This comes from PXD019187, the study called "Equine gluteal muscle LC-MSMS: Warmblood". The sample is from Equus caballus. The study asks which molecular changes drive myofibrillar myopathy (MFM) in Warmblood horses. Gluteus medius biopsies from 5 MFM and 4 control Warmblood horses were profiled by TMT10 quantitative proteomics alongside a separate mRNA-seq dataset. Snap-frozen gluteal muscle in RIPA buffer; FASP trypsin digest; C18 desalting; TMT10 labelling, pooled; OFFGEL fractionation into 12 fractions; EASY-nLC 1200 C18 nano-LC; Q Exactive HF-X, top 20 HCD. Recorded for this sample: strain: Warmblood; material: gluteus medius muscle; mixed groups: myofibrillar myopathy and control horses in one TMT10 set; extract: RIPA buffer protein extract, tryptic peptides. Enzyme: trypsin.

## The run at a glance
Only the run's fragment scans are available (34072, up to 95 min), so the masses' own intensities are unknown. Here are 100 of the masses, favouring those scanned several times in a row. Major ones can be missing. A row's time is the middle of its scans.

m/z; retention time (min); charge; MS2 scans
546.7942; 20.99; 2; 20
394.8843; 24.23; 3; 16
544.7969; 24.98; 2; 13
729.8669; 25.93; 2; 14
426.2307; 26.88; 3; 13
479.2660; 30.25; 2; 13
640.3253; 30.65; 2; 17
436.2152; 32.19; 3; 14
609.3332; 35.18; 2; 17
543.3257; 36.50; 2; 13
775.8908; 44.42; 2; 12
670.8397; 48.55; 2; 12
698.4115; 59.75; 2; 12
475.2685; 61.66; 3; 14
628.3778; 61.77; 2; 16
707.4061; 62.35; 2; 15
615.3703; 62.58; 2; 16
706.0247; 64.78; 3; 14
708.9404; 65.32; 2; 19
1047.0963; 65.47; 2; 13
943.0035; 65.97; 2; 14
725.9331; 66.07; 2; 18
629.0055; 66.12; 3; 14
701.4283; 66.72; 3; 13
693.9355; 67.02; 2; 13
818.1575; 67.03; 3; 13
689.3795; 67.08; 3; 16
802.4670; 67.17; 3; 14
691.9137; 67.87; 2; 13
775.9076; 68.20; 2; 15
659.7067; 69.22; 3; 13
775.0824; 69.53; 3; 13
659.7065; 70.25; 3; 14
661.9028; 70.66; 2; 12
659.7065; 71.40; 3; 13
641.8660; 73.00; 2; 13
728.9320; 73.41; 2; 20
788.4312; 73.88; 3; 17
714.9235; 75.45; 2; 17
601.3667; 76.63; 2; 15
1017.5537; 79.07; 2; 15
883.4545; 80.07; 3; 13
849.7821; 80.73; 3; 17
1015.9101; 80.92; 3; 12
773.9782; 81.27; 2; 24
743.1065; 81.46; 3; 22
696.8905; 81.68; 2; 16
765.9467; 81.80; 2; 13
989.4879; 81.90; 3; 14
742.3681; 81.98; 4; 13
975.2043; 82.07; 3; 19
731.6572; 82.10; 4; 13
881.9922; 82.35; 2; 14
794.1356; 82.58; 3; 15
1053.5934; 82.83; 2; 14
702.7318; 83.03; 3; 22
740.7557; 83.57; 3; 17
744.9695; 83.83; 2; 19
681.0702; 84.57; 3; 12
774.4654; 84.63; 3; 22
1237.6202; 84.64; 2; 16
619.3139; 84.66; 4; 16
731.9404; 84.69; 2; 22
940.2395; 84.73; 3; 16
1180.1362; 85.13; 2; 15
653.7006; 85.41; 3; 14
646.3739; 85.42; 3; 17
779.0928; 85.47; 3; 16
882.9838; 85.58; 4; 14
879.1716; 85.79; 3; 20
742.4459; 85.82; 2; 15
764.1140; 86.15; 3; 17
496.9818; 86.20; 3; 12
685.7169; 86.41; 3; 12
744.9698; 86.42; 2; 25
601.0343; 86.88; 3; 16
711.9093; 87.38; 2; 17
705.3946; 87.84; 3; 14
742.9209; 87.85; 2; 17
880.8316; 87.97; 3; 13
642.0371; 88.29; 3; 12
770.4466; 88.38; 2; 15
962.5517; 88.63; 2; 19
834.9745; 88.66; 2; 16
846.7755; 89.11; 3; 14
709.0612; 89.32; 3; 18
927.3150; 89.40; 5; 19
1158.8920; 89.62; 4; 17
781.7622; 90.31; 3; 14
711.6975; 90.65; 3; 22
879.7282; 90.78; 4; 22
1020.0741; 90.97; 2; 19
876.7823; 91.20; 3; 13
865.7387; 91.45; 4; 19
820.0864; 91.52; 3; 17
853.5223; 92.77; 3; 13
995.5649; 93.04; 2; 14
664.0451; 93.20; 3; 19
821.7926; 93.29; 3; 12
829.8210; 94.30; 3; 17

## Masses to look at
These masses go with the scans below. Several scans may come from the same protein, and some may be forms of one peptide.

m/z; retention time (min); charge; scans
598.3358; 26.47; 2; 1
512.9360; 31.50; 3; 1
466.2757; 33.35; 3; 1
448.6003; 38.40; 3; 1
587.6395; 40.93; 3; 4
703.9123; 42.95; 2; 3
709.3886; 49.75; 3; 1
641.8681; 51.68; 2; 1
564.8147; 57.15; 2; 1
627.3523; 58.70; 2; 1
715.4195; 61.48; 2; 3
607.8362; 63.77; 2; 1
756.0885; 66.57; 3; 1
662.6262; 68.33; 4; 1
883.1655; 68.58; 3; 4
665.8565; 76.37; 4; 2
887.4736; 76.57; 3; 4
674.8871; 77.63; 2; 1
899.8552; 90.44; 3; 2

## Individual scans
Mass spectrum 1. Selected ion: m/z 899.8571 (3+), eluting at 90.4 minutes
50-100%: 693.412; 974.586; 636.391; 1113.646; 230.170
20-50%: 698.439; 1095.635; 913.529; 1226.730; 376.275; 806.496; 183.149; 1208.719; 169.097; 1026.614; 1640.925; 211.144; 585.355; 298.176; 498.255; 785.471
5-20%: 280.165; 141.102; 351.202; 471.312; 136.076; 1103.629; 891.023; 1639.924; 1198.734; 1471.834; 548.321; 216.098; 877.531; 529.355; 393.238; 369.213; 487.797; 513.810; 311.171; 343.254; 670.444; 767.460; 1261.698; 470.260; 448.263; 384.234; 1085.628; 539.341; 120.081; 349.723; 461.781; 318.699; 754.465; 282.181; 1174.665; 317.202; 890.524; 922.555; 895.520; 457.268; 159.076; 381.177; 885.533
Proposed peptides:
- [+229.1629]-LQGGLSQLSLPLSAEPALGPYK[+229.1629] | 0.99
From: Pregnancy zone protein (LOC100061763, F6REX3)
Fragment annotation: imm Y (136.076), internal PA-CO (141.102), internal SA (159.076), internal PA (169.097), internal LP-CO (183.149), internal LP (211.144), internal SQ (216.098), intact tag (230.170), internal SLP-H2O (280.165), internal PAL (282.181), internal SLP (298.176), y3++ (318.699), b1 (343.254), internal PLSA (369.213), y1 (376.275), b2 (471.312), y7++ (487.797), internal PLSAE (498.255), y2 (539.341), b4 (585.355), y3 (636.391), a5 (670.444), y4 (693.412), b5 (698.439), b6-H2O (767.460), b6 (785.471), y5 (806.496), y6 (877.531), a7 (885.533), b7-H2O (895.520), b7 (913.529), y7 (974.586), b8 (1026.614), y19++ (1085.628), b9-H2O (1095.635), y8 (1103.629), b9 (1113.646), y9 (1174.665), a10 (1198.734), b10-H2O (1208.719), b10 (1226.730), y10 (1261.698), y12 (1471.834)

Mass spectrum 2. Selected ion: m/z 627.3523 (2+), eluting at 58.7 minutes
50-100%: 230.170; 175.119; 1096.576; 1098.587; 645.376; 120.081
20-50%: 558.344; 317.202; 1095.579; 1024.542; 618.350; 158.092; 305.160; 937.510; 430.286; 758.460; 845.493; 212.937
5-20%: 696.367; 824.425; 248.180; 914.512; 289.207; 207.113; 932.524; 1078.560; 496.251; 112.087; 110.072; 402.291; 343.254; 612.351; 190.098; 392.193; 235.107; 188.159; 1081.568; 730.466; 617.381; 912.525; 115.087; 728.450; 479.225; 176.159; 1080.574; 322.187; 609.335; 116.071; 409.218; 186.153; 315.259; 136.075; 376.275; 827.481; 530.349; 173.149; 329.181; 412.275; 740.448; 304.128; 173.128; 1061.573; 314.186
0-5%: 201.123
Proposed peptides:
- [+229.1629]-SLQSISSFR | 0.99
From: Collagen alpha-2(VI) chain (COL6A2, A0A9L0T114)
Fragment annotation: imm R-NH3 (112.087), imm F (120.081), y1-NH3 (158.092), internal SI-CO (173.128), y1 (175.119), internal SI (201.123), internal SF-CO (207.113), intact tag (230.170), internal SF (235.107), a1 (289.207), y2-NH3 (305.160), b1 (317.202), y2 (322.187), internal LQS (329.181), y3-NH3 (392.193), a2 (402.291), y3 (409.218), b2-H2O (412.275), b2 (430.286), y4-NH3 (479.225), y4 (496.251), a3 (530.349), b3 (558.344), y5 (609.335), a4 (617.381), precursor-H2O++ (618.350), b4 (645.376), y6 (696.367), a5 (730.466), b5-H2O (740.448), b5 (758.460), y7 (824.425), b6-H2O (827.481), b6 (845.493), b7-H2O (914.512), b7 (932.524), y8 (937.510), b8-H2O (1061.573)

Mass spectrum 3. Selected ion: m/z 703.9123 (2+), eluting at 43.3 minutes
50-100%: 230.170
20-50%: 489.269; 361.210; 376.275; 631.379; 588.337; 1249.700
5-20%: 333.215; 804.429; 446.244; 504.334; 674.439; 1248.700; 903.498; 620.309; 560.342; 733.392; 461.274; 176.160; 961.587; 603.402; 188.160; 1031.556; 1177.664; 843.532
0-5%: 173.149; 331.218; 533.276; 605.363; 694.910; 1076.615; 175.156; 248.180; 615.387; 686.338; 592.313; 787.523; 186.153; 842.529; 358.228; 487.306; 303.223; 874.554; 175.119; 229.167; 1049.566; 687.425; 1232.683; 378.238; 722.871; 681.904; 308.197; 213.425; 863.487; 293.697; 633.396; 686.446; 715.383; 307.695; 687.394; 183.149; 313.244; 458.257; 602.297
Proposed peptides:
- [+229.1629]-TDSSIAVQK[+229.1629] | 0.99
From: Carnitine O-palmitoyltransferase 2, mitochondrial (CPT2, A0A9L0RAS1)
Fragment annotation: intact tag (230.170), a1 (303.223), b1 (331.218), y1 (376.275), b2 (446.244), y2-NH3 (487.306), y2 (504.334), b3 (533.276), a4 (592.313), b4-H2O (602.297), y3 (603.402), b4 (620.309), y4 (674.439), precursor-H2O++ (694.910), b5-H2O (715.383), b5 (733.392), y5 (787.523), b6 (804.429), y6 (874.554), b7 (903.498), y7 (961.587), b8 (1031.556), y8 (1076.615)

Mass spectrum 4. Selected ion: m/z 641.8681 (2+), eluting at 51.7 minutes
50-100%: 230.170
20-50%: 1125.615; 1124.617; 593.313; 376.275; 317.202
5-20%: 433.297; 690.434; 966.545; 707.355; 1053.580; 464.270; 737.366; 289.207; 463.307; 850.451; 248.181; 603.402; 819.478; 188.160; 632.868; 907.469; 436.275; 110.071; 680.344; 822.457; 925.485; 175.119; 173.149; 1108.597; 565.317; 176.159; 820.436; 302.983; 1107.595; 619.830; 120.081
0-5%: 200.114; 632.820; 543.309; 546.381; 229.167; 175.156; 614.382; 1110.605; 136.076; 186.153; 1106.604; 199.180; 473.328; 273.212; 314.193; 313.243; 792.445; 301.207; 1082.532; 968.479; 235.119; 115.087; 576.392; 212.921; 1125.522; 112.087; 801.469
Proposed peptides:
- [+229.1629]-SFESGIGK[+229.1629] | 0.99
From: Carnitine O-palmitoyltransferase 2, mitochondrial (CPT2, A0A9L0RAS1)
Fragment annotation: imm F (120.081), intact tag (230.170), a1 (289.207), b1 (317.202), y1 (376.275), y2 (433.297), a2 (436.275), b2 (464.270), y3 (546.381), a3 (565.317), b3 (593.313), y4 (603.402), precursor-H2O++ (632.868), b4 (680.344), y5 (690.434), b5 (737.366), y6-H2O (801.469), y6 (819.478), a6 (822.457), b6 (850.451), b7 (907.469), y7 (966.545)

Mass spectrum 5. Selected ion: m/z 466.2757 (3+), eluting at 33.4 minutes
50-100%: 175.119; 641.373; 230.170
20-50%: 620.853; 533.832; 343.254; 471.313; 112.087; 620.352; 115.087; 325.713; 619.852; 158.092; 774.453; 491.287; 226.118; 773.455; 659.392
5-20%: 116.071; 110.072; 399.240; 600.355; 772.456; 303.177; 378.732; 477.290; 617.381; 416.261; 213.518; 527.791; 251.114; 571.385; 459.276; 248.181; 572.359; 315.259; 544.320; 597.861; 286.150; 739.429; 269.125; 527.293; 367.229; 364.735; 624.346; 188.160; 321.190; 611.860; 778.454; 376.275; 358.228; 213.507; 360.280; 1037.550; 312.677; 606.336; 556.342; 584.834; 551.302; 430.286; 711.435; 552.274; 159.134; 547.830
Proposed peptides:
- [+229.1629]-LQERPQIQR | 0.99
From: Pregnancy zone protein (LOC100061763, F6REX3)
Fragment annotation: imm R-NH3 (112.087), y1-NH3 (158.092), y1 (175.119), internal PQ (226.118), intact tag (230.170), y2-NH3 (286.150), y2 (303.177), y5-NH3++ (312.677), a1 (315.259), y5++ (321.190), b1 (343.254), b4++ (378.732), y6++ (399.240), y3 (416.261), b2 (471.313), b6++ (491.287), y4-NH3 (527.293), y8++ (527.791), y4 (544.320), b7++ (547.830), a3 (572.359), b3 (600.355), b8++ (611.860), y5-NH3 (624.346), y5 (641.373), b4-NH3 (739.429), y8-NH3 (1037.550)

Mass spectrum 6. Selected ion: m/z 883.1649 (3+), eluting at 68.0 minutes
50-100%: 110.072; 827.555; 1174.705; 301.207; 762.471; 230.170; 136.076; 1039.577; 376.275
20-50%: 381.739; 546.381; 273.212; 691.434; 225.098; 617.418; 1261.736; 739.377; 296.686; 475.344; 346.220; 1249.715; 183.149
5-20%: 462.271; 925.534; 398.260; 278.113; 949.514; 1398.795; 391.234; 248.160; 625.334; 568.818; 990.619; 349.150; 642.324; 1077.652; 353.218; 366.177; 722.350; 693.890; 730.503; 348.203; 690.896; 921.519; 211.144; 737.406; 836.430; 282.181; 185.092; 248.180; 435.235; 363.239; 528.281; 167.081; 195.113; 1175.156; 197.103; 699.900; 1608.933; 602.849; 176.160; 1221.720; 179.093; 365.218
Proposed peptides:
- [+229.1629]-APPPVAYNPIHSPSYPLAAVK[+229.1629] | 0.99
From: Synaptopodin-2 (SYNPO2, F6QCJ5)
Fragment annotation: imm H (110.072), imm Y (136.076), internal SP-H2O (167.081), internal PI-CO (183.149), internal SP (185.092), internal PP (195.113), internal HS-CO (197.103), internal PI (211.144), internal HS (225.098), intact tag (230.170), a1 (273.212), internal YN (278.113), internal PLA (282.181), b1 (301.207), internal PIH (348.203), internal AYN (349.150), internal PLAA (353.218), internal PPVA (365.218), y1 (376.275), internal PPPV (391.234), b2 (398.260), internal PIHS (435.235), internal PPPVA (462.271), y2 (475.344), internal PPVAY (528.281), y3 (546.381), y4 (617.418), internal PPPVAY (625.334), internal PPVAYN (642.324), y11-H2O++ (690.896), b5 (691.434), b11++ (693.890), y11++ (699.900), y5 (730.503), b12++ (737.406), b6 (762.471), y6 (827.555), b7 (925.534), y7 (990.619), b8 (1039.577), y8 (1077.652), y9 (1174.705), a10 (1221.720), b10 (1249.715), y10 (1261.736), y11 (1398.795), y13 (1608.933)

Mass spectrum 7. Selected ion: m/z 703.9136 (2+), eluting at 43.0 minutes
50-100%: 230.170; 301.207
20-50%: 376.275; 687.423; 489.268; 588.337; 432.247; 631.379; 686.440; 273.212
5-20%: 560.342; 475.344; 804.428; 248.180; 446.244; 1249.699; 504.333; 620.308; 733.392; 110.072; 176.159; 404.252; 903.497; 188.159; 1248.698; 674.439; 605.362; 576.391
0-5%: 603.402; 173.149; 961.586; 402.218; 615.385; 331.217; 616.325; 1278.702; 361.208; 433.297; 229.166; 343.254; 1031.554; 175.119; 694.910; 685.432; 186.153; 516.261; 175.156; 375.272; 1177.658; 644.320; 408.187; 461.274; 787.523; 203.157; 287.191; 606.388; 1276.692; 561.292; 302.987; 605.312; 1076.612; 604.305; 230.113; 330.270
Same precursor as scan 3 and at about the same time. Recurring here: scan 3's b8, y1, y2, y3, y4, y5, y7 and y8.
Proposed peptides:
- [+229.1629]-TDSSIAVQK[+229.1629] | 0.99
From: Carnitine O-palmitoyltransferase 2, mitochondrial (CPT2, A0A9L0RAS1)
Fragment annotation: intact tag (230.170), b1 (331.217), y1 (376.275), b2 (446.244), y2 (504.333), y3 (603.402), b4 (620.308), y4 (674.439), precursor-H2O++ (694.910), b5 (733.392), y5 (787.523), b6 (804.428), b7 (903.497), y7 (961.586), b8 (1031.554), y8 (1076.612)

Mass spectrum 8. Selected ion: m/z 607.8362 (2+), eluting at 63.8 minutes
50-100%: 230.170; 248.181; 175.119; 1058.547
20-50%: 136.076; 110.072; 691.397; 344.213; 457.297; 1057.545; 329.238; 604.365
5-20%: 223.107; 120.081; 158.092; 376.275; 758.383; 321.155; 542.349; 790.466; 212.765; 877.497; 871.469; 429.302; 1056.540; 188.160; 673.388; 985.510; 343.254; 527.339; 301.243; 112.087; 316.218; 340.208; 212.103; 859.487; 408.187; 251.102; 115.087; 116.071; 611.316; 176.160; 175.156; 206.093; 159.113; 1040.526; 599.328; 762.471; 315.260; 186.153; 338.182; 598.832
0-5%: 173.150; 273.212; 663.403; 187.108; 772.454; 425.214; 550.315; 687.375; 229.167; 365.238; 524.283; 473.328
Proposed peptides:
- [+229.1629]-NLFSVSYR | 0.99
From: Pregnancy zone protein (LOC100061763, F6REX3)
Fragment annotation: imm R-NH3 (112.087), imm F (120.081), imm Y (136.076), y1-NH3 (158.092), internal SV-CO (159.113), y1 (175.119), internal SV (187.108), internal SY-CO (223.107), intact tag (230.170), internal SY (251.102), a1 (316.218), y2-NH3 (321.155), y2 (338.182), b1 (344.213), y3-NH3 (408.187), y3 (425.214), a2 (429.302), b2 (457.297), y4 (524.283), precursor-H2O++ (598.832), precursor-NH3++ (599.328), b3 (604.365), y5 (611.316), a4 (663.403), b4-H2O (673.388), b4 (691.397), y6 (758.383), a5 (762.471), b5-H2O (772.454), b5 (790.466), b6-H2O (859.487), y7 (871.469), b6 (877.497)

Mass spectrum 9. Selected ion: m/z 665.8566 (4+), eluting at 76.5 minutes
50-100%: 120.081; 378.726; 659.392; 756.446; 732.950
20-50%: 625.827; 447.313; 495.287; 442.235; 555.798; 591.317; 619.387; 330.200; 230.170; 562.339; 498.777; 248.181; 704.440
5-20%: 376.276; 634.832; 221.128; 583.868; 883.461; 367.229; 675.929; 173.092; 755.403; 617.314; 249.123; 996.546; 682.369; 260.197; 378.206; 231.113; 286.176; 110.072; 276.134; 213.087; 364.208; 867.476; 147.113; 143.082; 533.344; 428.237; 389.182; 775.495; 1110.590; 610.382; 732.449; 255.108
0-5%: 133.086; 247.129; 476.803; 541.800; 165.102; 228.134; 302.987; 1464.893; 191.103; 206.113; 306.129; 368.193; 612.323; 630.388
Proposed peptides:
- [+229.1629]-HQPYQLNASLFTFQPPDAK[+229.1629] | 0.99
From: Synaptopodin-2 (SYNPO2, F6QCJ5)
Fragment annotation: imm H (110.072), imm F (120.081), internal PD (213.087), internal FT-CO (221.128), internal LN (228.134), intact tag (230.170), internal FT-H2O (231.113), internal FT (249.123), internal FQ (276.134), y4++ (330.200), b1 (367.229), y1 (376.276), b4++ (378.206), y5++ (378.726), internal QPY (389.182), b5++ (442.235), y2 (447.313), b2 (495.287), b6++ (498.777), b7++ (555.798), y3 (562.339), b8++ (591.317), b9-H2O++ (625.827), b9++ (634.832), y4 (659.392), b10-H2O++ (682.369), b4 (755.403), y5 (756.446), y6-NH3 (867.476), b5 (883.461), b6 (996.546), b7 (1110.590)

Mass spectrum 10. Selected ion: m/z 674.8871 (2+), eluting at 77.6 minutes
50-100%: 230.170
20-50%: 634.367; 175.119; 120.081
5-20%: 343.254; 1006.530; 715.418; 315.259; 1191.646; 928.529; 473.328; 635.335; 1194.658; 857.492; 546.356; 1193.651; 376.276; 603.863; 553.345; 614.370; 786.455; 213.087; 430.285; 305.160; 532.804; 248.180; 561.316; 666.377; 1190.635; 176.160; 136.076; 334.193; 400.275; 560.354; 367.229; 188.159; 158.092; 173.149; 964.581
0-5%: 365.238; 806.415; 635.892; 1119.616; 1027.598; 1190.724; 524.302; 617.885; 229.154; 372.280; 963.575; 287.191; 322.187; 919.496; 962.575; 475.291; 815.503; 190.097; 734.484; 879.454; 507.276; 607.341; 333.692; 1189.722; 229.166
Proposed peptides:
- [+229.1629]-ISLGDAAAVFR | 0.99
From: Collagen alpha-2(VI) chain (COL6A2, A0A9L0T114)
Fragment annotation: imm F (120.081), y1-NH3 (158.092), y1 (175.119), intact tag (230.170), y2-NH3 (305.160), a1 (315.259), y2 (322.187), b1 (343.254), b2 (430.285), y6 (634.367), precursor-NH3++ (666.377), b5 (715.418), b6 (786.455), y8 (806.415), b7 (857.492), y9 (919.496), b8 (928.529), y10 (1006.530), b9 (1027.598)

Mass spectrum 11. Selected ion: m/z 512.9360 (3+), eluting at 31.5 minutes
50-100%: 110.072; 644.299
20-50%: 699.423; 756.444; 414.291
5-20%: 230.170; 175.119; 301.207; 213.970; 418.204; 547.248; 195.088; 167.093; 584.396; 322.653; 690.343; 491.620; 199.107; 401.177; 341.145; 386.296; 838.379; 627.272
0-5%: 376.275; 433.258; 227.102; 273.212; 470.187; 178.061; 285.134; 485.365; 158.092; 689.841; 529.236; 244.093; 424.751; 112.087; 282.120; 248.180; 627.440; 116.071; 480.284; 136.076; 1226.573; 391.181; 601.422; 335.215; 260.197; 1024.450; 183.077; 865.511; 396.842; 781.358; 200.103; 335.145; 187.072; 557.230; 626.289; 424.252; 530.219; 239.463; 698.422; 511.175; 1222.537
Proposed peptides:
- [+229.1629]-ALVADGHPENER | 0.99
From: Spectrin beta chain (SPTBN1, F6UM00)
Fragment annotation: imm H (110.072), imm R-NH3 (112.087), y1-NH3 (158.092), internal GH-CO (167.093), y1 (175.119), internal AD (187.072), internal GH (195.088), internal PE-CO (199.107), internal PE (227.102), intact tag (230.170), internal EN (244.093), a1 (273.212), b1 (301.207), y5++ (322.653), internal PEN (341.145), a2 (386.296), y6++ (391.181), y3-NH3 (401.177), b2 (414.291), y3 (418.204), internal PENE (470.187), a3 (485.365), y4-H2O (529.236), y4-NH3 (530.219), y4 (547.248), b4 (584.396), y5-H2O (626.289), y5-NH3 (627.272), y5 (644.299), b5 (699.423), b6 (756.444), y6 (781.358), y7 (838.379), y9 (1024.450)

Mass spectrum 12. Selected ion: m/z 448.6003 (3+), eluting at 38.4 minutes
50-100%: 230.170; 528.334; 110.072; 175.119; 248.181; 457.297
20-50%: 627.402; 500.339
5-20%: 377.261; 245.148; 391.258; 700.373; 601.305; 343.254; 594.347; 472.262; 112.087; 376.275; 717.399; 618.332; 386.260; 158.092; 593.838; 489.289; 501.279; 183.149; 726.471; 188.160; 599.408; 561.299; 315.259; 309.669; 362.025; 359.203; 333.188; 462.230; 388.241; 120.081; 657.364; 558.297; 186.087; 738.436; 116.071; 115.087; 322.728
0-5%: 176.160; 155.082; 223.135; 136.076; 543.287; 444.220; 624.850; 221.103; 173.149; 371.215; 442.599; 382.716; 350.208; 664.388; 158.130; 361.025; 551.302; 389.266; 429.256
Proposed peptides:
- [+229.1629]-INAVVETGRR | 0.99
From: Spectrin beta chain (SPTBN1, F6UM00)
Fragment annotation: imm R-NH3 (112.087), y1-NH3 (158.092), y1 (175.119), internal NA (186.087), intact tag (230.170), y4++ (245.148), y5++ (309.669), a1 (315.259), b1 (343.254), y6++ (359.203), y3-NH3 (371.215), y3 (388.241), precursor-H2O+++ (442.599), internal ETGR (444.220), b2 (457.297), y4-NH3 (472.262), y4 (489.289), a3 (500.339), y9++ (501.279), b3 (528.334), a4 (599.408), y5-NH3 (601.305), y5 (618.332), b4 (627.402), y6-NH3 (700.373), y6 (717.399), b5 (726.471)

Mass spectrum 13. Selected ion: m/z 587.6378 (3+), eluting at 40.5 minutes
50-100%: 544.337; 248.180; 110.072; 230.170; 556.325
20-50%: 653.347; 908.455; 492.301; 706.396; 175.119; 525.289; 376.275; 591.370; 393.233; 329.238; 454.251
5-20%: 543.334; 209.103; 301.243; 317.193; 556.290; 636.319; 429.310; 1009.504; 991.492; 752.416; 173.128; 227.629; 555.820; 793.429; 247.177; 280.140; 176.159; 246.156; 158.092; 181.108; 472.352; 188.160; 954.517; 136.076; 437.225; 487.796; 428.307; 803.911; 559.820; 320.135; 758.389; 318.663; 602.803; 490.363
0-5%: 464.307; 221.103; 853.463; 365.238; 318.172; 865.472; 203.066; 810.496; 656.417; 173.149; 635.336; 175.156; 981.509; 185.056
Proposed peptides:
- [+229.1629]-YVVDSDTVQAHAAR | 0.99
From: Synaptopodin-2 (SYNPO2, F6QCJ5)
Fragment annotation: imm H (110.072), imm Y (136.076), y1-NH3 (158.092), y1 (175.119), internal AH-CO (181.108), internal DS-H2O (185.056), internal DS (203.066), internal AH (209.103), y4++ (227.629), intact tag (230.170), y2 (246.156), internal AHA (280.140), y3 (317.193), y6-NH3++ (318.663), a1 (365.238), b1 (393.233), y4-NH3 (437.225), y4 (454.251), a2 (464.307), b2 (492.301), y5 (525.289), b3 (591.370), y6-NH3 (636.319), y6 (653.347), b4 (706.396), y7 (752.416), b12++ (758.389), b5 (793.429), y8 (853.463), b6 (908.455), a7 (981.509), b7-H2O (991.492), b7 (1009.504)

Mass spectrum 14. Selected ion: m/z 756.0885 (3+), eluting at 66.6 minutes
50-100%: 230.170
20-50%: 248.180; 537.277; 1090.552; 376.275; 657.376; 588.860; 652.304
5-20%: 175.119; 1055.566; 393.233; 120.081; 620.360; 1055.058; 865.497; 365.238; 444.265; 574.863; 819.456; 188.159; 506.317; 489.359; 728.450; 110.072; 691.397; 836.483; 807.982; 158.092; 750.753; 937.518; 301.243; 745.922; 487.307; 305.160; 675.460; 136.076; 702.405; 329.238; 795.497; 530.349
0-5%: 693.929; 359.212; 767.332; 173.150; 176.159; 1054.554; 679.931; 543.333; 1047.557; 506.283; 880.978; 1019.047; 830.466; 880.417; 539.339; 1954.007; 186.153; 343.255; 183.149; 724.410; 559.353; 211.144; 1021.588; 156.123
Proposed peptides:
- [+229.1629]-YLNAQK[+229.1629]PLLDDSQFR | 0.99
From: Carnitine O-palmitoyltransferase 2, mitochondrial (CPT2, A0A9L0RAS1)
Fragment annotation: imm F (120.081), imm Y (136.076), y1-NH3 (158.092), y1 (175.119), intact tag (230.170), y2-NH3 (305.160), a1 (365.238), b1 (393.233), b2 (506.317), y4 (537.277), b6++ (588.860), b3 (620.360), y5 (652.304), b4 (691.397), b8++ (693.929), y10++ (724.410), y6 (767.332), b10++ (807.982), b5 (819.456), b11++ (865.497), y7 (880.417), y13++ (880.978), y14++ (937.518), y9 (1090.552)

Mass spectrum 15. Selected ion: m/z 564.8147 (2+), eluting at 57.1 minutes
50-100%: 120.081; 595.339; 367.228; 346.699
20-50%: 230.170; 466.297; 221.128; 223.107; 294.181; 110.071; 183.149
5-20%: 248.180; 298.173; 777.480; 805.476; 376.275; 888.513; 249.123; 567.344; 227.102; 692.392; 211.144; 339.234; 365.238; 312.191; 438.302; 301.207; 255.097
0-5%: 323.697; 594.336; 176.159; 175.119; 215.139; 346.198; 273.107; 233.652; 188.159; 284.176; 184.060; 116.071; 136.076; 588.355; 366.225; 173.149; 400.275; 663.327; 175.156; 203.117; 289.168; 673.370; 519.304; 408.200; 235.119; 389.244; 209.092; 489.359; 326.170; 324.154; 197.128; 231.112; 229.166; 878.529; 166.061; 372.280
Proposed peptides:
- [+229.1629]-HVEPLTFG | 0.99
From: Cytochrome c oxidase assembly factor 7 (COA7, A0A9L0TSI8)
Fragment annotation: imm H (110.071), imm F (120.081), internal PL-CO (183.149), internal LT-H2O (197.128), internal EP-H2O (209.092), internal PL (211.144), internal LT (215.139), internal TF-CO (221.128), y2 (223.107), internal EP (227.102), intact tag (230.170), internal TF-H2O (231.112), internal TF (249.123), internal PLT-H2O (294.181), internal PLT (312.191), y3 (324.154), internal VEP (326.170), a1 (339.234), b4++ (346.699), b1 (367.228), a2 (438.302), b2 (466.297), a3 (567.344), b3 (595.339), y6 (663.327), b4 (692.392), a5 (777.480), b5 (805.476), b6-H2O (888.513)

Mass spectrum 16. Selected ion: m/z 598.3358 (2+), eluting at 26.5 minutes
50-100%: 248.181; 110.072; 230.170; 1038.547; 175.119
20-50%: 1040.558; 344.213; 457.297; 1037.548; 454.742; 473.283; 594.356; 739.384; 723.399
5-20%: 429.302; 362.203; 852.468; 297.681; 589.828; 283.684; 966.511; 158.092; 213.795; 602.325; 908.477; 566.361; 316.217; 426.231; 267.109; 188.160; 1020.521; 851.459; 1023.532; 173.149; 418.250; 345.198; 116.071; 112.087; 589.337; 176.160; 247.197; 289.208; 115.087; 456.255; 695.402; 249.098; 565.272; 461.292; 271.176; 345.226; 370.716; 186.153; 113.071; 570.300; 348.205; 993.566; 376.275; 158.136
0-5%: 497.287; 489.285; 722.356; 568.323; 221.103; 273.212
Proposed peptides:
- [+229.1629]-NLHEQGLR | 0.99
From: Collagen alpha-2(VI) chain (COL6A2, A0A9L0T114)
Fragment annotation: imm H (110.072), imm R-NH3 (112.087), y1-NH3 (158.092), y1 (175.119), intact tag (230.170), internal HE-H2O (249.098), internal HE (267.109), y2-NH3 (271.176), a1 (316.217), b1 (344.213), y3 (345.226), b4++ (362.203), b5++ (426.231), a2 (429.302), b6++ (454.742), y4-NH3 (456.255), b2 (457.297), y4 (473.283), a3 (566.361), precursor-H2O++ (589.337), precursor-NH3++ (589.828), b3 (594.356), y5 (602.325), a4 (695.402), y6-NH3 (722.356), b4 (723.399), y6 (739.384), b5 (851.459), y7 (852.468), b6 (908.477)

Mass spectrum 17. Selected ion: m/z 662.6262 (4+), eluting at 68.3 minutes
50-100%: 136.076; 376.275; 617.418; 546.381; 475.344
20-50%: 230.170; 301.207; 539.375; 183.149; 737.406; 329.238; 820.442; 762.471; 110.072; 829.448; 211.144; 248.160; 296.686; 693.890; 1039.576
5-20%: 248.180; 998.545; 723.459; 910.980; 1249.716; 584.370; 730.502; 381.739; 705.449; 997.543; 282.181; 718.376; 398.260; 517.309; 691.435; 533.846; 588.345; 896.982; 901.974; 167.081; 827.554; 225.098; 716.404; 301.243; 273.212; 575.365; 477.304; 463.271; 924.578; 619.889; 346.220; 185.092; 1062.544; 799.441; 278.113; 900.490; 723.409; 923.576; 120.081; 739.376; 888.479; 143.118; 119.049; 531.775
Same neutral mass as scan 6, in a different charge state and at about the same time. Shared peaks include that scan's b11++, b12++, y1, y2, y3, y4, y5 and y6.
Proposed peptides:
- [+229.1629]-APPPVAYNPIHSPSYPLAAVK[+229.1629] | 0.99
From: Synaptopodin-2 (SYNPO2, F6QCJ5)
Fragment annotation: imm H (110.072), imm Y (136.076), internal SP-H2O (167.081), internal PI-CO (183.149), internal SP (185.092), internal PI (211.144), internal HS (225.098), intact tag (230.170), a1 (273.212), internal YN (278.113), internal PLA (282.181), b1 (301.207), y1 (376.275), b2 (398.260), y2 (475.344), b3-H2O (477.304), y3 (546.381), y4 (617.418), b5 (691.435), b11++ (693.890), y5 (730.502), b12++ (737.406), b6 (762.471), b14-H2O++ (820.442), y6 (827.554), b14++ (829.448), b15-H2O++ (901.974), b15++ (910.980), b8 (1039.576), b10 (1249.716)
Likely also present: [+229.1629]-VPLPSLSPTM[+15.9949]QAGTIAR, charge 3, m/z 662.04; its peaks: y5 (517.309), b3 (539.375), y6 (588.345), y7 (716.404), b5 (723.459), b7 (923.576)

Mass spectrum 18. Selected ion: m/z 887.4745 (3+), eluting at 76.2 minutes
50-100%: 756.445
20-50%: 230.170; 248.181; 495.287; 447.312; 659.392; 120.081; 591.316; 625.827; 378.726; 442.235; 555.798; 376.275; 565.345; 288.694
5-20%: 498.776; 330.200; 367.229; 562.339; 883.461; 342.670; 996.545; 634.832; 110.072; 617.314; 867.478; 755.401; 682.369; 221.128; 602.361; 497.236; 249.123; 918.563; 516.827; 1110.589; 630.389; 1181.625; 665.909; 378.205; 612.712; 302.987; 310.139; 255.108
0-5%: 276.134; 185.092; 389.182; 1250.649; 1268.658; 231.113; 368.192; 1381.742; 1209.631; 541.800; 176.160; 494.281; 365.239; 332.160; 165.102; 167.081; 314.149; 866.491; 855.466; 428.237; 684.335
Same neutral mass as scan 9, at another charge and at about the same time. Shared peaks include scan 9's b9++, y1, y2, y3, y4, y4++, y5 and y5++.
Proposed peptides:
- [+229.1629]-HQPYQLNASLFTFQPPDAK[+229.1629] | 0.99
From: Synaptopodin-2 (SYNPO2, F6QCJ5)
Fragment annotation: imm H (110.072), imm F (120.081), internal FT-CO (221.128), intact tag (230.170), internal FT-H2O (231.113), internal FT (249.123), internal FQ (276.134), internal PPD (310.139), y4++ (330.200), b1 (367.229), y1 (376.275), b4++ (378.205), y5++ (378.726), internal QPY (389.182), b5++ (442.235), y2 (447.312), b2 (495.287), b6++ (498.776), b7++ (555.798), y3 (562.339), b8++ (591.316), b9-H2O++ (625.827), b9++ (634.832), y4 (659.392), b10-H2O++ (682.369), b4 (755.401), y5 (756.445), a5 (855.466), y6-H2O (866.491), y6-NH3 (867.478), b5 (883.461), b6 (996.545), b7 (1110.589), b8 (1181.625), b9-H2O (1250.649), b9 (1268.658), b10 (1381.742)

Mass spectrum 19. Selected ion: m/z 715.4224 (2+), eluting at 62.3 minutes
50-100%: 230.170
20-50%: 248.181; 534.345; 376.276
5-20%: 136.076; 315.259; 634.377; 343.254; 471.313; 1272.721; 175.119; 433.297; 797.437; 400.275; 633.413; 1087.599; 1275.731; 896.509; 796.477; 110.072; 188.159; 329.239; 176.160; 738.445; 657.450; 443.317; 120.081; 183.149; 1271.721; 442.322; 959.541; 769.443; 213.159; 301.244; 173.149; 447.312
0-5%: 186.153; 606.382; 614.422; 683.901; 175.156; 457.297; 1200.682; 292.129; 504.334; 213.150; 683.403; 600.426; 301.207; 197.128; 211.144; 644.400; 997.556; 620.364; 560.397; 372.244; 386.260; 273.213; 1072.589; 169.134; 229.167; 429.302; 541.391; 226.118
Proposed peptides:
- [+229.1629]-LGAYYVTGK[+229.1629] | 0.99
From: Cytochrome c oxidase assembly factor 7 (COA7, A0A9L0TSI8)
Fragment annotation: imm Y (136.076), intact tag (230.170), internal GAY (292.129), a1 (315.259), b1 (343.254), y1 (376.276), b2 (400.275), y2 (433.297), a3 (443.317), b3 (471.313), y3 (534.345), a4 (606.382), y4 (633.413), b4 (634.377), a5 (769.443), y5 (796.477), b5 (797.437), b6 (896.509), y6 (959.541), b7 (997.556), y8 (1087.599)

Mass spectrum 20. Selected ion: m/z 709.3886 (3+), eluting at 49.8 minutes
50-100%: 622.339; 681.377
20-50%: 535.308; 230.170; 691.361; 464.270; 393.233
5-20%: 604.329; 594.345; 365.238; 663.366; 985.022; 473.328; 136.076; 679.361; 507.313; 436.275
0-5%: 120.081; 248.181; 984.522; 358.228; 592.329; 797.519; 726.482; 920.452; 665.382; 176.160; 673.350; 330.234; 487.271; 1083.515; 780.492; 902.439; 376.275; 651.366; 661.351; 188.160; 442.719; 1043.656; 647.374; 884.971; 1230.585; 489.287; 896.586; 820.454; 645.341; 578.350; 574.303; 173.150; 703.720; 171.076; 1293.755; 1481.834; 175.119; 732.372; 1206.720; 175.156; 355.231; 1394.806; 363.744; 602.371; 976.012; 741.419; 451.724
Proposed peptides:
- [+229.1629]-QESASTSYFVAPRPK[+229.1629] | 0.90
From: Synaptopodin-2 (SYNPO2, F6QCJ5)
Fragment annotation: imm F (120.081), imm Y (136.076), intact tag (230.170), a1 (330.234), y4-NH3++ (355.231), b1 (358.228), y4++ (363.744), y1 (376.275), y2 (473.328), b2 (487.271), b3 (574.303), b4 (645.341), y9++ (647.374), precursor-NH3+++ (703.720), y4 (726.482), b5 (732.372), y11++ (741.419), y5-NH3 (780.492), y5 (797.519), y13++ (820.454), y14++ (884.971), y6 (896.586), b7-H2O (902.439), b7 (920.452), y7 (1043.656), b8 (1083.515), y8 (1206.720), b9 (1230.585), y9 (1293.755), y10 (1394.806), y11 (1481.834)

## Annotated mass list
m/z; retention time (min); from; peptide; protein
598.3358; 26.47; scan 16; [+229.1629]-NLHEQGLR; COL6A2
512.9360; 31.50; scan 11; [+229.1629]-ALVADGHPENER; SPTBN1
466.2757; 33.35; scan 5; [+229.1629]-LQERPQIQR; Pregnancy zone protein (F6REX3)
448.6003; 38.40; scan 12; [+229.1629]-INAVVETGRR; SPTBN1
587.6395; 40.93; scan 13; [+229.1629]-YVVDSDTVQAHAAR; SYNPO2
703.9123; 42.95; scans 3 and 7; [+229.1629]-TDSSIAVQK[+229.1629]; CPT2
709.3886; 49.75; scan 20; [+229.1629]-QESASTSYFVAPRPK[+229.1629]; SYNPO2
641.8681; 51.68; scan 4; [+229.1629]-SFESGIGK[+229.1629]; CPT2
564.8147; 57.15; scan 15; [+229.1629]-HVEPLTFG; COA7
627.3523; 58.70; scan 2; [+229.1629]-SLQSISSFR; COL6A2
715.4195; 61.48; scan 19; [+229.1629]-LGAYYVTGK[+229.1629]; COA7
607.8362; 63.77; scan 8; [+229.1629]-NLFSVSYR; Pregnancy zone protein (F6REX3)
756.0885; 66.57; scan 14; [+229.1629]-YLNAQK[+229.1629]PLLDDSQFR; CPT2
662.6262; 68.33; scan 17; [+229.1629]-APPPVAYNPIHSPSYPLAAVK[+229.1629]; SYNPO2
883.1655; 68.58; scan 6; [+229.1629]-APPPVAYNPIHSPSYPLAAVK[+229.1629]; SYNPO2
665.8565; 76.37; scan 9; [+229.1629]-HQPYQLNASLFTFQPPDAK[+229.1629]; SYNPO2
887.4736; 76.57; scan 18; [+229.1629]-HQPYQLNASLFTFQPPDAK[+229.1629]; SYNPO2
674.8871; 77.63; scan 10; [+229.1629]-ISLGDAAAVFR; COL6A2
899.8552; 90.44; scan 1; [+229.1629]-LQGGLSQLSLPLSAEPALGPYK[+229.1629]; Pregnancy zone protein (F6REX3)

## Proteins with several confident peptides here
- Scans 1, 5 and 8: 3 peptides of Pregnancy zone protein (LOC100061763, F6REX3). These scans cover residues 180-201, 624-631 and 1405-1413 of its 1477 residues.
- Scans 2, 10 and 16: 3 peptides of Collagen alpha-2(VI) chain (COL6A2, A0A9L0T114). These scans cover residues 117-125, 190-197 and 983-993 of its 1014 residues.
- Scans 3, 4, 7 and 14: 3 peptides of Carnitine O-palmitoyltransferase 2, mitochondrial (CPT2, A0A9L0RAS1). These scans cover residues 64-78, 86-93 and 406-414 of its 566 residues.
- Scans 6, 9, 13, 17, 18 and 20: 4 peptides of Synaptopodin-2 (SYNPO2, F6QCJ5). These scans cover residues 886-899, 919-939, 967-985 and 1059-1073 of its 1264 residues.
- Scans 11 and 12: 2 peptides of Spectrin beta chain (SPTBN1, F6UM00). These scans cover residues 1212-1221 and 1644-1655 of its 2351 residues.
- Scans 15 and 19: 2 peptides of Cytochrome c oxidase assembly factor 7 (COA7, A0A9L0TSI8). These scans cover residues 77-85 and 227-234 of its 234 residues.